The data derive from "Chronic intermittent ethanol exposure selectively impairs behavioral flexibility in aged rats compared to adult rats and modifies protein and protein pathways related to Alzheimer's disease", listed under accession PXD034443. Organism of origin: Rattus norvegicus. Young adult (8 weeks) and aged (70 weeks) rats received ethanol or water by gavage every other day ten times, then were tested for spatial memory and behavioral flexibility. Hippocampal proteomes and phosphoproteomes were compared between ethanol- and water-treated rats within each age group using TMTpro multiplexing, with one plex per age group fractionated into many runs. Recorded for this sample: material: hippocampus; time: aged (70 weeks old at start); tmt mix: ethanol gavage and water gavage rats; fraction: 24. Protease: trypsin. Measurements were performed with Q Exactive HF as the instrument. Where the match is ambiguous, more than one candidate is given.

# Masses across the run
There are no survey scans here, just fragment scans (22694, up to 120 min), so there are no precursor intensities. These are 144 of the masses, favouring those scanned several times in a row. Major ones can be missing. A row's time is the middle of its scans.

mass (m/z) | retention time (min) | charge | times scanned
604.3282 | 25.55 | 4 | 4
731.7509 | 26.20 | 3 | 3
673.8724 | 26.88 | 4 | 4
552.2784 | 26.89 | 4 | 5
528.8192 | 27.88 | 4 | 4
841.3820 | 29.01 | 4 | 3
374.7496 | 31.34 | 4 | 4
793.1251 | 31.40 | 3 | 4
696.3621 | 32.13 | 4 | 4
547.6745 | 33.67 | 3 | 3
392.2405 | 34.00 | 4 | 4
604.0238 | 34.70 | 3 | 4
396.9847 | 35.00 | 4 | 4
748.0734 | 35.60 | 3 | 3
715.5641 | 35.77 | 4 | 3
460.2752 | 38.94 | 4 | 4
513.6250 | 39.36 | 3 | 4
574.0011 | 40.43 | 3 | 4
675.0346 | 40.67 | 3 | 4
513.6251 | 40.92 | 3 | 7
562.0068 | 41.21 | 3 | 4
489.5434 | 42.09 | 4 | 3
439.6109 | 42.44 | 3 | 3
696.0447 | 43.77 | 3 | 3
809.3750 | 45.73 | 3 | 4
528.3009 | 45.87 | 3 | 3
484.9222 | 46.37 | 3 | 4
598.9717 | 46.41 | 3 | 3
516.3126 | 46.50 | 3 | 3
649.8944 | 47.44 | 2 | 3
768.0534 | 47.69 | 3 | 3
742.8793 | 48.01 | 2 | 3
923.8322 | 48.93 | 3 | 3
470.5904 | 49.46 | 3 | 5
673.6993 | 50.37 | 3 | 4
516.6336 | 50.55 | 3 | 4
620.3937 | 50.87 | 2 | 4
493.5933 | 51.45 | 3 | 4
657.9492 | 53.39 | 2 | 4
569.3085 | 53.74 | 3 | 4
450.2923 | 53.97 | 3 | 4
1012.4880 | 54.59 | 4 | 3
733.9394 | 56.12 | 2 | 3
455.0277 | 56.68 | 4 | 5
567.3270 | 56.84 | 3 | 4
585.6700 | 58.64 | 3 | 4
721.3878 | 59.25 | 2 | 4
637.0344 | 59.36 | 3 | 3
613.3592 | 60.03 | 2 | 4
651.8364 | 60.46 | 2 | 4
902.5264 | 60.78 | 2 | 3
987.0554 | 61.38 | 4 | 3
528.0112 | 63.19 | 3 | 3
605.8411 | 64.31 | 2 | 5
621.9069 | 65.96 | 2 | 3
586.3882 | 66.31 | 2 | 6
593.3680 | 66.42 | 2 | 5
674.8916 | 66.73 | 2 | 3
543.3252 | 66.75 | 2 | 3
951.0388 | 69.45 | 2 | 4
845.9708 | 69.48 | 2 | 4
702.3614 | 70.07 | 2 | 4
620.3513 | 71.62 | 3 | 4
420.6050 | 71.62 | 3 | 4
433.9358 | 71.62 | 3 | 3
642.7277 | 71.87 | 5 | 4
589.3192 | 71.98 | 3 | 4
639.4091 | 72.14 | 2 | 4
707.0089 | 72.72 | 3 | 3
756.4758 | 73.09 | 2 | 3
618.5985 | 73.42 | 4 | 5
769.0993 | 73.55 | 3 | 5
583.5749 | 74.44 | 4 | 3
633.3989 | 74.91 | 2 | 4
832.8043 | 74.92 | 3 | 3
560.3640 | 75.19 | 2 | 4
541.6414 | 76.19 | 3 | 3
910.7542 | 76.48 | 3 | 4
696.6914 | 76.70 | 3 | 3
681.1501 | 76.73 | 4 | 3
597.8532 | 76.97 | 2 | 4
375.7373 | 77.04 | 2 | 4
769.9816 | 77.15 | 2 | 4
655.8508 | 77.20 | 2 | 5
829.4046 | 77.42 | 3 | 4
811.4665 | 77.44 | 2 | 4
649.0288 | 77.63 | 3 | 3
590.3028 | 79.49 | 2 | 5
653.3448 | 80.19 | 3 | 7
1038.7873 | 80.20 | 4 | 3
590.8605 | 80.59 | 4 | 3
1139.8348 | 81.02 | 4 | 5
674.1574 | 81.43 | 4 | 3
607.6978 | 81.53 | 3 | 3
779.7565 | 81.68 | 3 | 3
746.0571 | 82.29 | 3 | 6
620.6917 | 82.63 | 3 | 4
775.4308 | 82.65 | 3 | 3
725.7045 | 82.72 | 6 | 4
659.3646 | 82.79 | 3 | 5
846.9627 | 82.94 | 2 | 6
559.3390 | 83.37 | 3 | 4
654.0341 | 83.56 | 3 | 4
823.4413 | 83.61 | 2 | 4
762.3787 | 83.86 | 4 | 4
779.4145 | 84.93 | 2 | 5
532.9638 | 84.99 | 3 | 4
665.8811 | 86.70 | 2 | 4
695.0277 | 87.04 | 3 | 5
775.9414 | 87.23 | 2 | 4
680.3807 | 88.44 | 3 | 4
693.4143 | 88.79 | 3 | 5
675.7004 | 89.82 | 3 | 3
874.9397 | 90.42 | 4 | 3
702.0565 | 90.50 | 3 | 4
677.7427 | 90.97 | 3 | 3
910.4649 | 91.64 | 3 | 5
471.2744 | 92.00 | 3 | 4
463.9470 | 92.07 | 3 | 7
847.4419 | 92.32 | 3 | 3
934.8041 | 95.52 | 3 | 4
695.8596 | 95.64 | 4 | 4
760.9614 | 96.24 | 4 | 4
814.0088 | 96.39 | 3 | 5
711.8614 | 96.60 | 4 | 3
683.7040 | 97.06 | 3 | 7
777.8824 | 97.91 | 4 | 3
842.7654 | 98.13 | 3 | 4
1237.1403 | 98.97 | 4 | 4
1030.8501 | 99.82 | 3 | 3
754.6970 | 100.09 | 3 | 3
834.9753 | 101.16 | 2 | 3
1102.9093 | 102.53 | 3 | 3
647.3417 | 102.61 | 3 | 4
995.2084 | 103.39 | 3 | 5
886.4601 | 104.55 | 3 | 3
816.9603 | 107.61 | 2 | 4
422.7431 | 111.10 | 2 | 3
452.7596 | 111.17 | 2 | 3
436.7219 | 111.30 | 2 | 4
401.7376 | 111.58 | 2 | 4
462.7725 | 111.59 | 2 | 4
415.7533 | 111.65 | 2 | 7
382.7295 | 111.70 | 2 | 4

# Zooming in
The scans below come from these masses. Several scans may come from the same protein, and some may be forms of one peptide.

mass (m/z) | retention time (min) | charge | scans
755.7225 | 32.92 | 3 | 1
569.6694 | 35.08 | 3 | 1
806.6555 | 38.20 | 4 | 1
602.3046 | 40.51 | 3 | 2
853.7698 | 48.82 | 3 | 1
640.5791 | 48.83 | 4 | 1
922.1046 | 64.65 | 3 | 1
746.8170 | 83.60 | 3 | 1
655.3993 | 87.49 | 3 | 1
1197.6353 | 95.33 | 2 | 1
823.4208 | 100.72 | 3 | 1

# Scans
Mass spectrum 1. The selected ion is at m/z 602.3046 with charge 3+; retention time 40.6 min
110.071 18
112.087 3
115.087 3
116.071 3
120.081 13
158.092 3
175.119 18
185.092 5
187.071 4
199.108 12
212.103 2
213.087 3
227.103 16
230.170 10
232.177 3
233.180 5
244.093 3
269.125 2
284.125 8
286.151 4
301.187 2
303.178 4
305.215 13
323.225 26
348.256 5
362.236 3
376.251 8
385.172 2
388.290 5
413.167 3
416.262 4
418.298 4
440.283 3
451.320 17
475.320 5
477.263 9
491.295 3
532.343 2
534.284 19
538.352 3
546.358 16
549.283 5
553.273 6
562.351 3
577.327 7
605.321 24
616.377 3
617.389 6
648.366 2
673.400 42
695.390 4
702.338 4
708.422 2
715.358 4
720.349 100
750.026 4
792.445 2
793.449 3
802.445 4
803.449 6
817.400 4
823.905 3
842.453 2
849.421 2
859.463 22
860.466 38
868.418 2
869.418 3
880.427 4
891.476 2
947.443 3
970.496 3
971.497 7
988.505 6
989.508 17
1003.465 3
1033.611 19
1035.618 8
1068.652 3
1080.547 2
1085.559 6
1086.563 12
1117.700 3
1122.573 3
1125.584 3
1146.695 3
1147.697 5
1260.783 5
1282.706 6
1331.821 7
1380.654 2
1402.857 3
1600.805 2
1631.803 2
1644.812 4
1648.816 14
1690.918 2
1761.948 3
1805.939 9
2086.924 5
Match: (tmtpro)-GDGADPEGEGVTLQR [0.99]
Source protein: Large neutral amino acids transporter small subunit 1 (Slc7a5, Q63016)
Assignments: 112.087 -> immonium R-NH3 | 158.092 -> y1-NH3 | 175.119 -> y1 | 244.093 -> DGA internal | 284.125 -> ADP internal | 286.151 -> y2-NH3 | 303.178 -> y2 | 305.215 -> tag ion | 362.236 -> b1 | 413.167 -> ADPE internal | 416.262 -> y3 | 477.263 -> b2 | 534.284 -> b3 | 577.327 -> a4 | 605.321 -> b4 | 616.377 -> y5 | 673.400 -> y6 | 702.338 -> b5-H2O | 720.349 -> b5 | 802.445 -> y7 | 817.400 -> b6 | 859.463 -> y8 | 970.496 -> y9-H2O | 988.505 -> y9 | 1003.465 -> b8 | 1085.559 -> y10

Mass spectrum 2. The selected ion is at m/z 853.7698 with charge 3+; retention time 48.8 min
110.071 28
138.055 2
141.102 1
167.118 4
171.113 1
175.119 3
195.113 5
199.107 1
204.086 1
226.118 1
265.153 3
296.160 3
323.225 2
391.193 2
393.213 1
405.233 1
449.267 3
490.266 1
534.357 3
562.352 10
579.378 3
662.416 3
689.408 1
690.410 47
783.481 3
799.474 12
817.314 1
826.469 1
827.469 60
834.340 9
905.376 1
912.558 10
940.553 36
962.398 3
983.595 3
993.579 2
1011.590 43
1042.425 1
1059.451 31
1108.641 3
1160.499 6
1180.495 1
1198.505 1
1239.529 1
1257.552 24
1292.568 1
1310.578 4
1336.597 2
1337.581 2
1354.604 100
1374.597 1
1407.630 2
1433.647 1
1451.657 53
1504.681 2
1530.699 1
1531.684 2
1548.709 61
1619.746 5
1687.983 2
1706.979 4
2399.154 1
Match: (tmtpro)-SGLQHLAPPPPTPGAPC(cam)GESER [0.99]
Source protein: Diacylglycerol kinase zeta (Dgkz, O08560)
Assignments: 110.071 -> immonium H | 167.118 -> PP-CO internal | 171.113 -> GL internal | 175.119 -> y1 | 195.113 -> PP internal | 199.107 -> PT internal | 226.118 -> PGA internal | 296.160 -> PPT internal | 391.193 -> y3 | 393.213 -> PPPT internal | 405.233 -> b5-H2O 2+ | 449.267 -> b2 | 490.266 -> PPPPT internal | 534.357 -> a3 | 562.352 -> b3 | 662.416 -> a4 | 690.410 -> b4 | 799.474 -> a5 | 817.314 -> y7-NH3 | 827.469 -> b5 | 834.340 -> y7 | 905.376 -> y8 | 912.558 -> a6 | 940.553 -> b6 | 962.398 -> y9 | 983.595 -> a7 | 993.579 -> b7-H2O | 1011.590 -> b7 | 1042.425 -> y10-NH3 | 1059.451 -> y10 | 1108.641 -> b8 | 1160.499 -> y11 | 1257.552 -> y12 | 1336.597 -> y13-H2O | 1337.581 -> y13-NH3 | 1354.604 -> y13 | 1433.647 -> y14-H2O | 1451.657 -> y14 | 1530.699 -> y15-H2O | 1531.684 -> y15-NH3 | 1548.709 -> y15 | 1619.746 -> y16

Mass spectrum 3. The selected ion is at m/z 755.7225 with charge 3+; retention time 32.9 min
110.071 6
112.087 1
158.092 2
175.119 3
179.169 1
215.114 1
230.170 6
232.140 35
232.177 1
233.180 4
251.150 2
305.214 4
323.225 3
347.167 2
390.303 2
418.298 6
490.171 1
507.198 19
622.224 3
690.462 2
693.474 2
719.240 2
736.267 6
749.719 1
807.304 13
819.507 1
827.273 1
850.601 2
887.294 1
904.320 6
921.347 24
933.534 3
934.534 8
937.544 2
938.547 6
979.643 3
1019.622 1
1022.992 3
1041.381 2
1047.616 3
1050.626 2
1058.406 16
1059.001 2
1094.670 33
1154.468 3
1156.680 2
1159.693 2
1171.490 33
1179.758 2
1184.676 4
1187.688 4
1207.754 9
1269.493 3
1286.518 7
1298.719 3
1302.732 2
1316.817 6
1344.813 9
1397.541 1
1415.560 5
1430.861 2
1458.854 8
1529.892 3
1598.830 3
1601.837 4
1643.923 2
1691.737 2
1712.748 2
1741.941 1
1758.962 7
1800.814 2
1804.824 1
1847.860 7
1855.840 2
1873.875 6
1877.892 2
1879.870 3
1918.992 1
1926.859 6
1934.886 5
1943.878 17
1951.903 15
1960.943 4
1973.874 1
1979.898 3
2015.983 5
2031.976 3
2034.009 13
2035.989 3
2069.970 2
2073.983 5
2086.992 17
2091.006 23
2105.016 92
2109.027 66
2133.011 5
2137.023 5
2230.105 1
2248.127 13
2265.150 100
Match: (tmtpro)-LK(tmtpro)EDLHNANDC(cam)DGR [0.99]
Source protein: SRSF protein kinase 1 (Srpk1, A0A9K3Y6Q8)
Assignments: 110.071 -> immonium H | 112.087 -> immonium R-NH3 | 158.092 -> y1-NH3 | 175.119 -> y1 | 215.114 -> y2-NH3 | 232.140 -> y2 | 251.150 -> LH internal | 305.214 -> tag ion | 347.167 -> y3 | 390.303 -> a1 | 418.298 -> b1 | 490.171 -> y4-NH3 | 507.198 -> y4 | 622.224 -> y5 | 719.240 -> y6-NH3 | 736.267 -> y6 | 749.719 -> p-H2O 3+ | 807.304 -> y7 | 850.601 -> b2 | 904.320 -> y8-NH3 | 921.347 -> y8 | 979.643 -> b3 | 1041.381 -> y9-NH3 | 1058.406 -> y9 | 1094.670 -> b4 | 1154.468 -> y10-NH3 | 1171.490 -> y10 | 1179.758 -> a5 | 1207.754 -> b5 | 1269.493 -> y11-NH3 | 1286.518 -> y11 | 1316.817 -> a6 | 1344.813 -> b6 | 1397.541 -> y12-H2O | 1415.560 -> y12 | 1430.861 -> a7 | 1458.854 -> b7 | 1529.892 -> b8 | 1643.923 -> b9 | 1741.941 -> b10-NH3 | 1758.962 -> b10 | 1847.860 -> y13 | 1918.992 -> b11 | 2034.009 -> b12 | 2265.150 -> p

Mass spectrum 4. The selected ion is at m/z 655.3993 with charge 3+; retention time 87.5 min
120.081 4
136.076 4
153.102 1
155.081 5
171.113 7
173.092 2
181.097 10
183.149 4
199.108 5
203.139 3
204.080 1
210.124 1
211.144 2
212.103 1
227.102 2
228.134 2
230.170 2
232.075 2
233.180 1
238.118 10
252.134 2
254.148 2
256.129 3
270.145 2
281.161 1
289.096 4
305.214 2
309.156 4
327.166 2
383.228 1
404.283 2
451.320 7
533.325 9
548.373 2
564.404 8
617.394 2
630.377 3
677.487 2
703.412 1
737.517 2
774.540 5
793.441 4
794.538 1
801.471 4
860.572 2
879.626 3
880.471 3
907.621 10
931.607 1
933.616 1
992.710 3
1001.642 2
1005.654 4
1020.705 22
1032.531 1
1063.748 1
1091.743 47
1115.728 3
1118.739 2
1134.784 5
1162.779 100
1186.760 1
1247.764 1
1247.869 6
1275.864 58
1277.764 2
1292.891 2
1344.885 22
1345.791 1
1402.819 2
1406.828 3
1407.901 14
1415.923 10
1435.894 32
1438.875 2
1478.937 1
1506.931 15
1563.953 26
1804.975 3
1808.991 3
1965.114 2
Match: (tmtpro)-K(tmtpro)GLIAAIC(cam)AGPTAL [0.99]
Source protein: Parkinson disease protein 7 homolog (Park7, O88767)
Assignments: 155.081 -> GP internal | 171.113 -> GL internal | 173.092 -> TA internal | 181.097 -> PT-H2O internal | 199.108 -> PT internal | 203.139 -> y2 | 204.080 -> C(cam)A-CO internal | 232.075 -> C(cam)A internal | 238.118 -> GPT-H2O internal | 252.134 -> PTA-H2O internal | 256.129 -> GPT internal | 270.145 -> PTA internal | 289.096 -> C(cam)AG internal | 305.214 -> tag ion | 327.166 -> AGPT internal | 383.228 -> y4-H2O | 737.517 -> b1 | 794.538 -> b2 | 879.626 -> a3 | 907.621 -> b3 | 992.710 -> a4 | 1020.705 -> b4 | 1063.748 -> a5 | 1091.743 -> b5 | 1134.784 -> a6 | 1162.779 -> b6 | 1247.869 -> a7 | 1275.864 -> b7 | 1407.901 -> a8 | 1435.894 -> b8 | 1478.937 -> a9 | 1506.931 -> b9 | 1563.953 -> b10

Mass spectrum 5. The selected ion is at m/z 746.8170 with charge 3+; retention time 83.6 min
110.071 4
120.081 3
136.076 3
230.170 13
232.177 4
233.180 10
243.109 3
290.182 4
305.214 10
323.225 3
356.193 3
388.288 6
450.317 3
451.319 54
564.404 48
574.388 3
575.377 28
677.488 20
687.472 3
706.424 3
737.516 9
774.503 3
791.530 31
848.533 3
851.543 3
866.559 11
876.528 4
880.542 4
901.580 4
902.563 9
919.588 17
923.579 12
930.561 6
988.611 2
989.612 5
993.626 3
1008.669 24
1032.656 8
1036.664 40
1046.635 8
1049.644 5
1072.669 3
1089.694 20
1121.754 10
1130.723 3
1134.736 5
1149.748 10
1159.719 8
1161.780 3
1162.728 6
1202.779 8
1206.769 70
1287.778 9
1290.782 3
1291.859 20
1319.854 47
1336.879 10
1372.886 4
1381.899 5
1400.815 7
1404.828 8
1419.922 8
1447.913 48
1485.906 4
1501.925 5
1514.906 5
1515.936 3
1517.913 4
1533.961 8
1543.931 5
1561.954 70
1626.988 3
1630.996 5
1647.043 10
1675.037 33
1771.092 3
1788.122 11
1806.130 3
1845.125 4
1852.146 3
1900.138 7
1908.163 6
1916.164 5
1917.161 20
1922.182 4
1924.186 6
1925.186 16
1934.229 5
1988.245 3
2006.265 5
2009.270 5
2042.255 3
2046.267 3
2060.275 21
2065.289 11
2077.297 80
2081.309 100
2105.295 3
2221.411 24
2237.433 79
Match: (tmtpro)-K(tmtpro)EGLLGLQNLLK(tmtpro) [0.99]
Source protein: Cytoplasmic linker associated protein 2 (Clasp2, A0A8I5ZKF9)
Assignments: 243.109 -> QN internal | 305.214 -> tag ion | 356.193 -> LQN internal | 451.319 -> y1 | 564.404 -> y2 | 575.377 -> b5 2+ | 677.488 -> y3 | 737.516 -> b1 | 774.503 -> y4-NH3 | 791.530 -> y4 | 866.559 -> b2 | 902.563 -> y5-NH3 | 919.588 -> y5 | 923.579 -> b3 | 1008.669 -> a4 | 1036.664 -> b4 | 1072.669 -> y7-NH3 | 1089.694 -> y7 | 1121.754 -> a5 | 1149.748 -> b5 | 1202.779 -> y8 | 1206.769 -> b6 | 1291.859 -> a7 | 1319.854 -> b7 | 1372.886 -> y10 | 1419.922 -> a8 | 1447.913 -> b8 | 1501.925 -> y11 | 1533.961 -> a9 | 1543.931 -> b9-H2O | 1561.954 -> b9 | 1647.043 -> a10 | 1675.037 -> b10 | 1771.092 -> b11-NH3 | 1788.122 -> b11

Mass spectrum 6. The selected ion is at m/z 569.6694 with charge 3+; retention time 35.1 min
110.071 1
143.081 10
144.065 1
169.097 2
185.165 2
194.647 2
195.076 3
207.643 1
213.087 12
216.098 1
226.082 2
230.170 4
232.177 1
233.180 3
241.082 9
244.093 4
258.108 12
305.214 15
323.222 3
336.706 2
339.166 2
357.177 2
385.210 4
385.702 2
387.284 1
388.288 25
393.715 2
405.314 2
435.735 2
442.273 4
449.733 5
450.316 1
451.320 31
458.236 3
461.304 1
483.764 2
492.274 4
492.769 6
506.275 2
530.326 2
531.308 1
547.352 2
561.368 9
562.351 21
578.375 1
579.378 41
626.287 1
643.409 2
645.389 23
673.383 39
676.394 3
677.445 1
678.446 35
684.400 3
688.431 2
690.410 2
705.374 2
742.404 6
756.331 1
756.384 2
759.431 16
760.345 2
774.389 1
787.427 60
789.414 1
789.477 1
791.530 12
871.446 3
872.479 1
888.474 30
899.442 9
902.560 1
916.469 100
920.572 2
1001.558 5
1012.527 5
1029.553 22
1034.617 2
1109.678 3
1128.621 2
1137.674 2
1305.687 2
Match: none found

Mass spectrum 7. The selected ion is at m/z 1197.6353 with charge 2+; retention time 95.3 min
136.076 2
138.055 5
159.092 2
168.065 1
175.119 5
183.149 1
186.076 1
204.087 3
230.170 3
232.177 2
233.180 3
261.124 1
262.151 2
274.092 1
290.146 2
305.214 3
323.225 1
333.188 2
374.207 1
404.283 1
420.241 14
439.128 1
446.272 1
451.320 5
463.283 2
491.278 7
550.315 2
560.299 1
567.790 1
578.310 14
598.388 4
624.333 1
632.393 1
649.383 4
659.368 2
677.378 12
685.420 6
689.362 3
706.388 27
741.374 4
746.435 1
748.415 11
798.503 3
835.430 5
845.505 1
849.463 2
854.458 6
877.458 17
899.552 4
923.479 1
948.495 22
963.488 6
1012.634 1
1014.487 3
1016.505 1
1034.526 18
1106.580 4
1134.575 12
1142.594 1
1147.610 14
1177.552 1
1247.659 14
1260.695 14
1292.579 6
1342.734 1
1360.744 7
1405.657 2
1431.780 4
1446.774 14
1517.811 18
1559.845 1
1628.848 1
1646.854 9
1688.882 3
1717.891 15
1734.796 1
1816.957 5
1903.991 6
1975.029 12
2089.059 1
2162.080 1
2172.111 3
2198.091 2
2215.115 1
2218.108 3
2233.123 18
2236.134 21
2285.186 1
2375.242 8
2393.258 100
Match: (tmtpro)-DASVAEAWLIAQEPYLASR [0.99]
Source protein: Spectrin beta chain (LOC314251, A6HCB4)
Assignments: 136.076 -> immonium Y | 159.092 -> immonium W | 175.119 -> y1 | 261.124 -> PY internal | 262.151 -> y2 | 305.214 -> tag ion | 333.188 -> y3 | 374.207 -> PYL internal | 420.241 -> b1 | 446.272 -> y4 | 463.283 -> a2 | 491.278 -> b2 | 550.315 -> a3 | 560.299 -> b3-H2O | 578.310 -> b3 | 649.383 -> a4 | 659.368 -> b4-H2O | 677.378 -> b4 | 689.362 -> y6-NH3 | 706.388 -> y6 | 748.415 -> b5 | 835.430 -> y7 | 849.463 -> a6 | 877.458 -> b6 | 948.495 -> b7 | 963.488 -> y8 | 1034.526 -> y9 | 1106.580 -> a8 | 1134.575 -> b8 | 1147.610 -> y10 | 1247.659 -> b9 | 1260.695 -> y11 | 1342.734 -> b10-H2O | 1360.744 -> b10 | 1431.780 -> b11 | 1446.774 -> y12 | 1517.811 -> y13 | 1559.845 -> b12 | 1628.848 -> y14-H2O | 1646.854 -> y14 | 1688.882 -> b13 | 1717.891 -> y15 | 1816.957 -> y16 | 1903.991 -> y17 | 1975.029 -> y18
Probable second peptide in the scan: (tmtpro)-GSEYLC(cam)YDLSQNPIQSSSDEITLSFK(tmtpro), charge 3, m/z 1197.27; its peaks: 451.320 -> y1 | 598.388 -> y2 | 685.420 -> y3 | 741.374 -> b4 | 798.503 -> y4 | 854.458 -> b5 | 899.552 -> y5 | 1012.634 -> y6 | 1014.487 -> b6 | 1177.552 -> b7 | 1292.579 -> b8 | 1405.657 -> b9 | 1734.796 -> b12

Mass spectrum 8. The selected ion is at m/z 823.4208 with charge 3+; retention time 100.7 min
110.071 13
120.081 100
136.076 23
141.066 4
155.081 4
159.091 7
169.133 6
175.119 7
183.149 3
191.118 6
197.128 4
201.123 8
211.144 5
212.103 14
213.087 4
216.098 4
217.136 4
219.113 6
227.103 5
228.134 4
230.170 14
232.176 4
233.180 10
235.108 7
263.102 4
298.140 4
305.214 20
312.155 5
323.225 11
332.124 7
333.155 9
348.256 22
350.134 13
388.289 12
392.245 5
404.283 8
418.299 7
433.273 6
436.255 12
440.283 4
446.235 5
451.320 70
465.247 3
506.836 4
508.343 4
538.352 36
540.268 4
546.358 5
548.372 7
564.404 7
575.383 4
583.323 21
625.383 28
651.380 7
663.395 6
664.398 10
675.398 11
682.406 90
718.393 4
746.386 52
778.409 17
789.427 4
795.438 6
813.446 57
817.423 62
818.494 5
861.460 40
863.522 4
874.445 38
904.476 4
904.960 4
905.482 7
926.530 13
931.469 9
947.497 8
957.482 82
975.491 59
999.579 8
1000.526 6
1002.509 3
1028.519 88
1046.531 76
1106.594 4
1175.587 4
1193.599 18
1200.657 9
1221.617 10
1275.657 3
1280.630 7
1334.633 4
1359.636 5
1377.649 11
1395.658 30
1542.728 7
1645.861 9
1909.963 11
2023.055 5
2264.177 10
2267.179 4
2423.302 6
Match: (tmtpro)-MFYAGTAFSDFLMGSSK(tmtpro) [0.99]
Source protein: Diacylglycerol kinase zeta (Dgkz, O08560)
Assignments: 120.081 -> immonium F | 136.076 -> immonium Y | 191.118 -> AF-CO internal | 219.113 -> AF internal | 235.108 -> YA internal | 263.102 -> DF internal | 305.214 -> tag ion | 332.124 -> FSD-H2O internal | 350.134 -> FSD internal | 436.255 -> b1 | 451.320 -> y1 | 538.352 -> y2 | 583.323 -> b2 | 625.383 -> y3 | 664.398 -> y4-H2O | 682.406 -> y4 | 718.393 -> a3 | 746.386 -> b3 | 789.427 -> a4 | 795.438 -> y5-H2O | 813.446 -> y5 | 817.423 -> b4 | 874.445 -> b5 | 926.530 -> y6 | 947.497 -> a6 | 957.482 -> b6-H2O | 975.491 -> b6 | 1028.519 -> b7-H2O | 1046.531 -> b7 | 1175.587 -> b8-H2O | 1193.599 -> b8 | 1275.657 -> y9 | 1280.630 -> b9 | 1377.649 -> b10-H2O | 1395.658 -> b10 | 1542.728 -> b11

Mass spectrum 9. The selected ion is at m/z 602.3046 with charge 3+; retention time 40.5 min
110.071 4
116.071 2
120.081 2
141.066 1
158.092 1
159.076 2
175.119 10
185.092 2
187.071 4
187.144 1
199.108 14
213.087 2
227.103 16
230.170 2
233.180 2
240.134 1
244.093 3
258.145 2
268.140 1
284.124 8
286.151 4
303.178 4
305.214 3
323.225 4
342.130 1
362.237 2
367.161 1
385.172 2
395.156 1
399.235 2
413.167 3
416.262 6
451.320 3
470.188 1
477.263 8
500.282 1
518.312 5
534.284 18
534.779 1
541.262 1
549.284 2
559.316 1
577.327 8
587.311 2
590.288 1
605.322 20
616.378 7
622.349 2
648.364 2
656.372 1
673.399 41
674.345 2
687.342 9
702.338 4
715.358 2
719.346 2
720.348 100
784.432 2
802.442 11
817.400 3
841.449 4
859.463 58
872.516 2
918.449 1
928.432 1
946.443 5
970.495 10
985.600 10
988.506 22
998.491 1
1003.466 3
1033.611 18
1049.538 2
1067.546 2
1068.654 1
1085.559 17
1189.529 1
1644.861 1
Same precursor as scan 1 and at about the same time. Recurring here: scan 1's y2, y3, y5, y6, y7, y8, y9 and y10.
Match: (tmtpro)-GDGADPEGEGVTLQR [0.99]
Source protein: Large neutral amino acids transporter small subunit 1 (Slc7a5, Q63016)
Assignments: 158.092 -> y1-NH3 | 159.076 -> AD-CO internal | 175.119 -> y1 | 185.092 -> DP-CO internal | 187.071 -> AD internal | 199.108 -> PE-CO internal | 213.087 -> DP internal | 227.103 -> PE internal | 240.134 -> GVT-H2O internal | 244.093 -> DGA internal | 258.145 -> GVT internal | 284.124 -> ADP internal | 286.151 -> y2-NH3 | 303.178 -> y2 | 305.214 -> tag ion | 342.130 -> DPE internal | 362.237 -> b1 | 399.235 -> y3-NH3 | 413.167 -> ADPE internal | 416.262 -> y3 | 470.188 -> PEGEG internal | 477.263 -> b2 | 500.282 -> y4-NH3 | 534.284 -> b3 | 577.327 -> a4 | 587.311 -> b4-H2O | 605.322 -> b4 | 616.378 -> y5 | 656.372 -> y6-NH3 | 673.399 -> y6 | 702.338 -> b5-H2O | 720.348 -> b5 | 784.432 -> y7-H2O | 802.442 -> y7 | 817.400 -> b6 | 841.449 -> y8-H2O | 859.463 -> y8 | 918.449 -> a7 | 928.432 -> b7-H2O | 946.443 -> b7 | 970.495 -> y9-H2O | 988.506 -> y9 | 1003.466 -> b8 | 1067.546 -> y10-H2O | 1085.559 -> y10 | 1189.529 -> b10

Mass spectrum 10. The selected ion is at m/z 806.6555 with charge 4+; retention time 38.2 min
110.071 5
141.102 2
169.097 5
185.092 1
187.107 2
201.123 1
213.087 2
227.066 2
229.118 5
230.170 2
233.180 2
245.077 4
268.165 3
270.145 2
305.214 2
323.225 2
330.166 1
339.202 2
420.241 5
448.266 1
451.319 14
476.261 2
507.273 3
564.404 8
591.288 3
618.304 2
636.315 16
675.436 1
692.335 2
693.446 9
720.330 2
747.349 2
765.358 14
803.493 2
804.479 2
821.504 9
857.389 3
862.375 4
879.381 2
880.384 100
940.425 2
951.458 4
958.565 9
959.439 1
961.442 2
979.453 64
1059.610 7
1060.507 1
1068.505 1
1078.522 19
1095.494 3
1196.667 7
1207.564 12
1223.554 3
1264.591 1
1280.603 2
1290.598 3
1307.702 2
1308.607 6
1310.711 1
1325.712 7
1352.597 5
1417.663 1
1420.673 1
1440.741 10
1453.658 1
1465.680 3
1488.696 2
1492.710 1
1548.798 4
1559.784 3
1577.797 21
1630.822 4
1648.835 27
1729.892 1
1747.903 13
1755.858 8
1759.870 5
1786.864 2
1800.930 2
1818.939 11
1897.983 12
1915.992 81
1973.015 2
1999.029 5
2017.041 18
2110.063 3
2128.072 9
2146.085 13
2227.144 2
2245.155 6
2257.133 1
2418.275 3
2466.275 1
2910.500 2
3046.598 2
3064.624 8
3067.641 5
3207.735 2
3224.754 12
Match: (tmtpro)-DSEEDVVETPAVAHDEHTHQEIK(tmtpro) [0.99]
Source protein: Dihydrolipoamide acetyltransferase component of pyruvate dehydrogenase complex (Dbt, F7EMY8)
Assignments: 110.071 -> immonium H | 141.102 -> PA-CO internal | 169.097 -> PA internal | 201.123 -> VE-CO internal | 227.066 -> ED-H2O internal | 229.118 -> VE internal | 245.077 -> ED internal | 268.165 -> PAV internal | 270.145 -> TPA internal | 305.214 -> tag ion | 330.166 -> VET internal | 339.202 -> PAVA internal | 420.241 -> b1 | 451.319 -> y1 | 476.261 -> PAVAH internal | 507.273 -> b2 | 564.404 -> y2 | 591.288 -> PAVAHD internal | 618.304 -> b3-H2O | 636.315 -> b3 | 675.436 -> y3-H2O | 693.446 -> y3 | 747.349 -> b4-H2O | 765.358 -> b4 | 803.493 -> y4-H2O | 804.479 -> y4-NH3 | 821.504 -> y4 | 862.375 -> b5-H2O | 880.384 -> b5 | 951.458 -> a6 | 958.565 -> y5 | 961.442 -> b6-H2O | 979.453 -> b6 | 1059.610 -> y6 | 1060.507 -> b7-H2O | 1078.522 -> b7 | 1196.667 -> y7 | 1207.564 -> b8 | 1290.598 -> b9-H2O | 1307.702 -> y8-H2O | 1308.607 -> b9 | 1325.712 -> y8 | 1440.741 -> y9 | 1559.784 -> y10-H2O | 1577.797 -> y10 | 1630.822 -> y11-H2O | 1648.835 -> y11 | 1729.892 -> y12-H2O | 1747.903 -> y12 | 1800.930 -> y13-H2O | 1818.939 -> y13 | 1897.983 -> y14-H2O | 1915.992 -> y14 | 1999.029 -> y15-H2O | 2017.041 -> y15 | 2128.072 -> y16-H2O | 2146.085 -> y16 | 2227.144 -> y17-H2O | 2245.155 -> y17

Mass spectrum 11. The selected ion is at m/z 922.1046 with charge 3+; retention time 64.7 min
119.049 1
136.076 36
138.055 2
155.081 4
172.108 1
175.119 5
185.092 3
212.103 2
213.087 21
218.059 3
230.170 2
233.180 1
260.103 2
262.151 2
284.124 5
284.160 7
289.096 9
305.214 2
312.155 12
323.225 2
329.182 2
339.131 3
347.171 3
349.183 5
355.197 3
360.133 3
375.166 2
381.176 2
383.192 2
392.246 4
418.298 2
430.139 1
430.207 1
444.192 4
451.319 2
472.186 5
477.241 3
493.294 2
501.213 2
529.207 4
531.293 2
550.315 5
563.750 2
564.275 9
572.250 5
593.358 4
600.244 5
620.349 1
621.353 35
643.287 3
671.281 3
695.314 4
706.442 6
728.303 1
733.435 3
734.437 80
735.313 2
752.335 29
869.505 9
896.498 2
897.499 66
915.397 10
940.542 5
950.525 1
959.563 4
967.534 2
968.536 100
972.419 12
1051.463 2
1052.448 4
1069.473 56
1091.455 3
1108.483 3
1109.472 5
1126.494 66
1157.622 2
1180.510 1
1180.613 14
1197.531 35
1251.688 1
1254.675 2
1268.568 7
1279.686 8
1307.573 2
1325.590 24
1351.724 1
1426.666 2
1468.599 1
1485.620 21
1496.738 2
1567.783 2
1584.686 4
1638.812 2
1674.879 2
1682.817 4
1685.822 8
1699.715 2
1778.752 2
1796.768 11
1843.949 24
Match: (tmtpro)-STGALYAPDVC(cam)GAAGPGYGMSQSSR [0.99]
Source protein: Cytoplasmic linker associated protein 2 (Clasp2, A0A8I5ZKF9)
Assignments: 136.076 -> immonium Y | 155.081 -> GP internal | 175.119 -> y1 | 185.092 -> PD-CO internal | 212.103 -> GPG internal | 213.087 -> PD internal | 218.059 -> C(cam)G internal | 262.151 -> y2 | 284.124 -> APD internal | 289.096 -> C(cam)GA internal | 305.214 -> tag ion | 312.155 -> PDV internal | 349.183 -> y3 | 360.133 -> C(cam)GAA internal | 375.166 -> GPGY internal | 383.192 -> APDV internal | 392.246 -> b1 | 472.186 -> PDVC(cam) internal | 477.241 -> y4 | 493.294 -> b2 | 529.207 -> PDVC(cam)G internal | 550.315 -> b3 | 563.750 -> y11 2+ | 564.275 -> y5 | 593.358 -> a4 | 600.244 -> PDVC(cam)GA internal | 621.353 -> b4 | 695.314 -> y6 | 706.442 -> a5 | 734.437 -> b5 | 735.313 -> y7-NH3 | 752.335 -> y7 | 869.505 -> a6 | 897.499 -> b6 | 915.397 -> y8 | 940.542 -> a7 | 950.525 -> b7-H2O | 968.536 -> b7 | 972.419 -> y9 | 1051.463 -> y10-H2O | 1052.448 -> y10-NH3 | 1069.473 -> y10 | 1108.483 -> y11-H2O | 1109.472 -> y11-NH3 | 1126.494 -> y11 | 1180.510 -> y12-NH3 | 1180.613 -> b9 | 1197.531 -> y12 | 1251.688 -> a10 | 1268.568 -> y13 | 1279.686 -> b10 | 1307.573 -> y14-H2O | 1325.590 -> y14 | 1468.599 -> y15-NH3 | 1485.620 -> y15 | 1496.738 -> b12 | 1567.783 -> b13 | 1584.686 -> y16 | 1638.812 -> b14 | 1699.715 -> y17 | 1778.752 -> y18-H2O | 1796.768 -> y18

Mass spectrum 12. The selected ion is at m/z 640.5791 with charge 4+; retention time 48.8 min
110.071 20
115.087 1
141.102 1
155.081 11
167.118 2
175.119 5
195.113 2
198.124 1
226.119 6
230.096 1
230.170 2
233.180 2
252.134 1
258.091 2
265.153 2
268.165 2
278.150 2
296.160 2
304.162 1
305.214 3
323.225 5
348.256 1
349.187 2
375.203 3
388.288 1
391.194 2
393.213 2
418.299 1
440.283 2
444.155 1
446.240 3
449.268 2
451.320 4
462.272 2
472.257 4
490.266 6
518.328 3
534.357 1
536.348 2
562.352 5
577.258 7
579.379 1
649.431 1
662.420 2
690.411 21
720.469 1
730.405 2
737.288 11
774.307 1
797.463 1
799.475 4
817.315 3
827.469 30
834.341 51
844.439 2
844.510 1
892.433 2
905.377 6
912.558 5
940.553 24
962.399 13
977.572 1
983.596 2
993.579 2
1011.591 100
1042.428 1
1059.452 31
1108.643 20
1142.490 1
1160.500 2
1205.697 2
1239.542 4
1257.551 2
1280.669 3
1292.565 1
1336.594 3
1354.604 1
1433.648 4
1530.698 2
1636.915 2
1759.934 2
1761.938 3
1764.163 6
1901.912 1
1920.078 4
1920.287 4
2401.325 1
Same neutral mass as scan 2, in a different charge state and at about the same time. The peaks in common include scan 2's y3, y7, y8, y9, y10, y11, y12 and y13.
Match: (tmtpro)-SGLQHLAPPPPTPGAPC(cam)GESER [0.99]
Source protein: Diacylglycerol kinase zeta (Dgkz, O08560)
Assignments: 110.071 -> immonium H | 155.081 -> PG internal | 167.118 -> PP-CO internal | 175.119 -> y1 | 195.113 -> PP internal | 226.119 -> PGA internal | 230.096 -> PC(cam)-CO internal | 258.091 -> PC(cam) internal | 278.150 -> PPT-H2O internal | 296.160 -> PPT internal | 304.162 -> y2 | 305.214 -> tag ion | 391.194 -> y3 | 393.213 -> PPPT internal | 444.155 -> PC(cam)GE internal | 449.268 -> b2 | 462.272 -> b6-NH3 2+ | 490.266 -> PPPPT internal | 534.357 -> a3 | 562.352 -> b3 | 577.258 -> y5 | 662.420 -> a4 | 690.411 -> b4 | 737.288 -> y6 | 799.475 -> a5 | 817.315 -> y7-NH3 | 827.469 -> b5 | 834.341 -> y7 | 905.377 -> y8 | 912.558 -> a6 | 940.553 -> b6 | 962.399 -> y9 | 983.596 -> a7 | 993.579 -> b7-H2O | 1011.591 -> b7 | 1042.428 -> y10-NH3 | 1059.452 -> y10 | 1108.643 -> b8 | 1142.490 -> y11-H2O | 1160.500 -> y11 | 1205.697 -> b9 | 1239.542 -> y12-H2O | 1257.551 -> y12 | 1336.594 -> y13-H2O | 1354.604 -> y13 | 1433.648 -> y14-H2O | 1530.698 -> y15-H2O | 1636.915 -> b14-H2O

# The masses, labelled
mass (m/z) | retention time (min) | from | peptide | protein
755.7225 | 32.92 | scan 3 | (tmtpro)-LK(tmtpro)EDLHNANDC(cam)DGR | Srpk1
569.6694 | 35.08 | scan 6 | not assigned | -
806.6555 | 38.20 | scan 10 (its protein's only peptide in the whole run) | (tmtpro)-DSEEDVVETPAVAHDEHTHQEIK(tmtpro) | Dbt (rests on one peptide)
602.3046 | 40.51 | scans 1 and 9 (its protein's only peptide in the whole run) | (tmtpro)-GDGADPEGEGVTLQR | Slc7a5 (rests on one peptide)
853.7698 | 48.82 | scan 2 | (tmtpro)-SGLQHLAPPPPTPGAPC(cam)GESER | Dgkz
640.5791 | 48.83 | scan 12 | (tmtpro)-SGLQHLAPPPPTPGAPC(cam)GESER | Dgkz
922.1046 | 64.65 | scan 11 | (tmtpro)-STGALYAPDVC(cam)GAAGPGYGMSQSSR | Clasp2
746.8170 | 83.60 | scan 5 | (tmtpro)-K(tmtpro)EGLLGLQNLLK(tmtpro) | Clasp2
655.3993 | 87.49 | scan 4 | (tmtpro)-K(tmtpro)GLIAAIC(cam)AGPTAL | Park7
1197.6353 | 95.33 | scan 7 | (tmtpro)-DASVAEAWLIAQEPYLASR | Spectrin beta chain (A6HCB4)
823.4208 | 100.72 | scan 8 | (tmtpro)-MFYAGTAFSDFLMGSSK(tmtpro) | Dgkz

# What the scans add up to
- Scans 2, 8 and 12: 2 peptides of Diacylglycerol kinase zeta (Dgkz, O08560). These scans cover residues 60-81 and 483-499 of its 929 residues.
- Scans 5 and 11: 2 peptides of Cytoplasmic linker associated protein 2 (Clasp2, A0A8I5ZKF9). These scans cover residues 790-814 and 912-923 of its 1534 residues.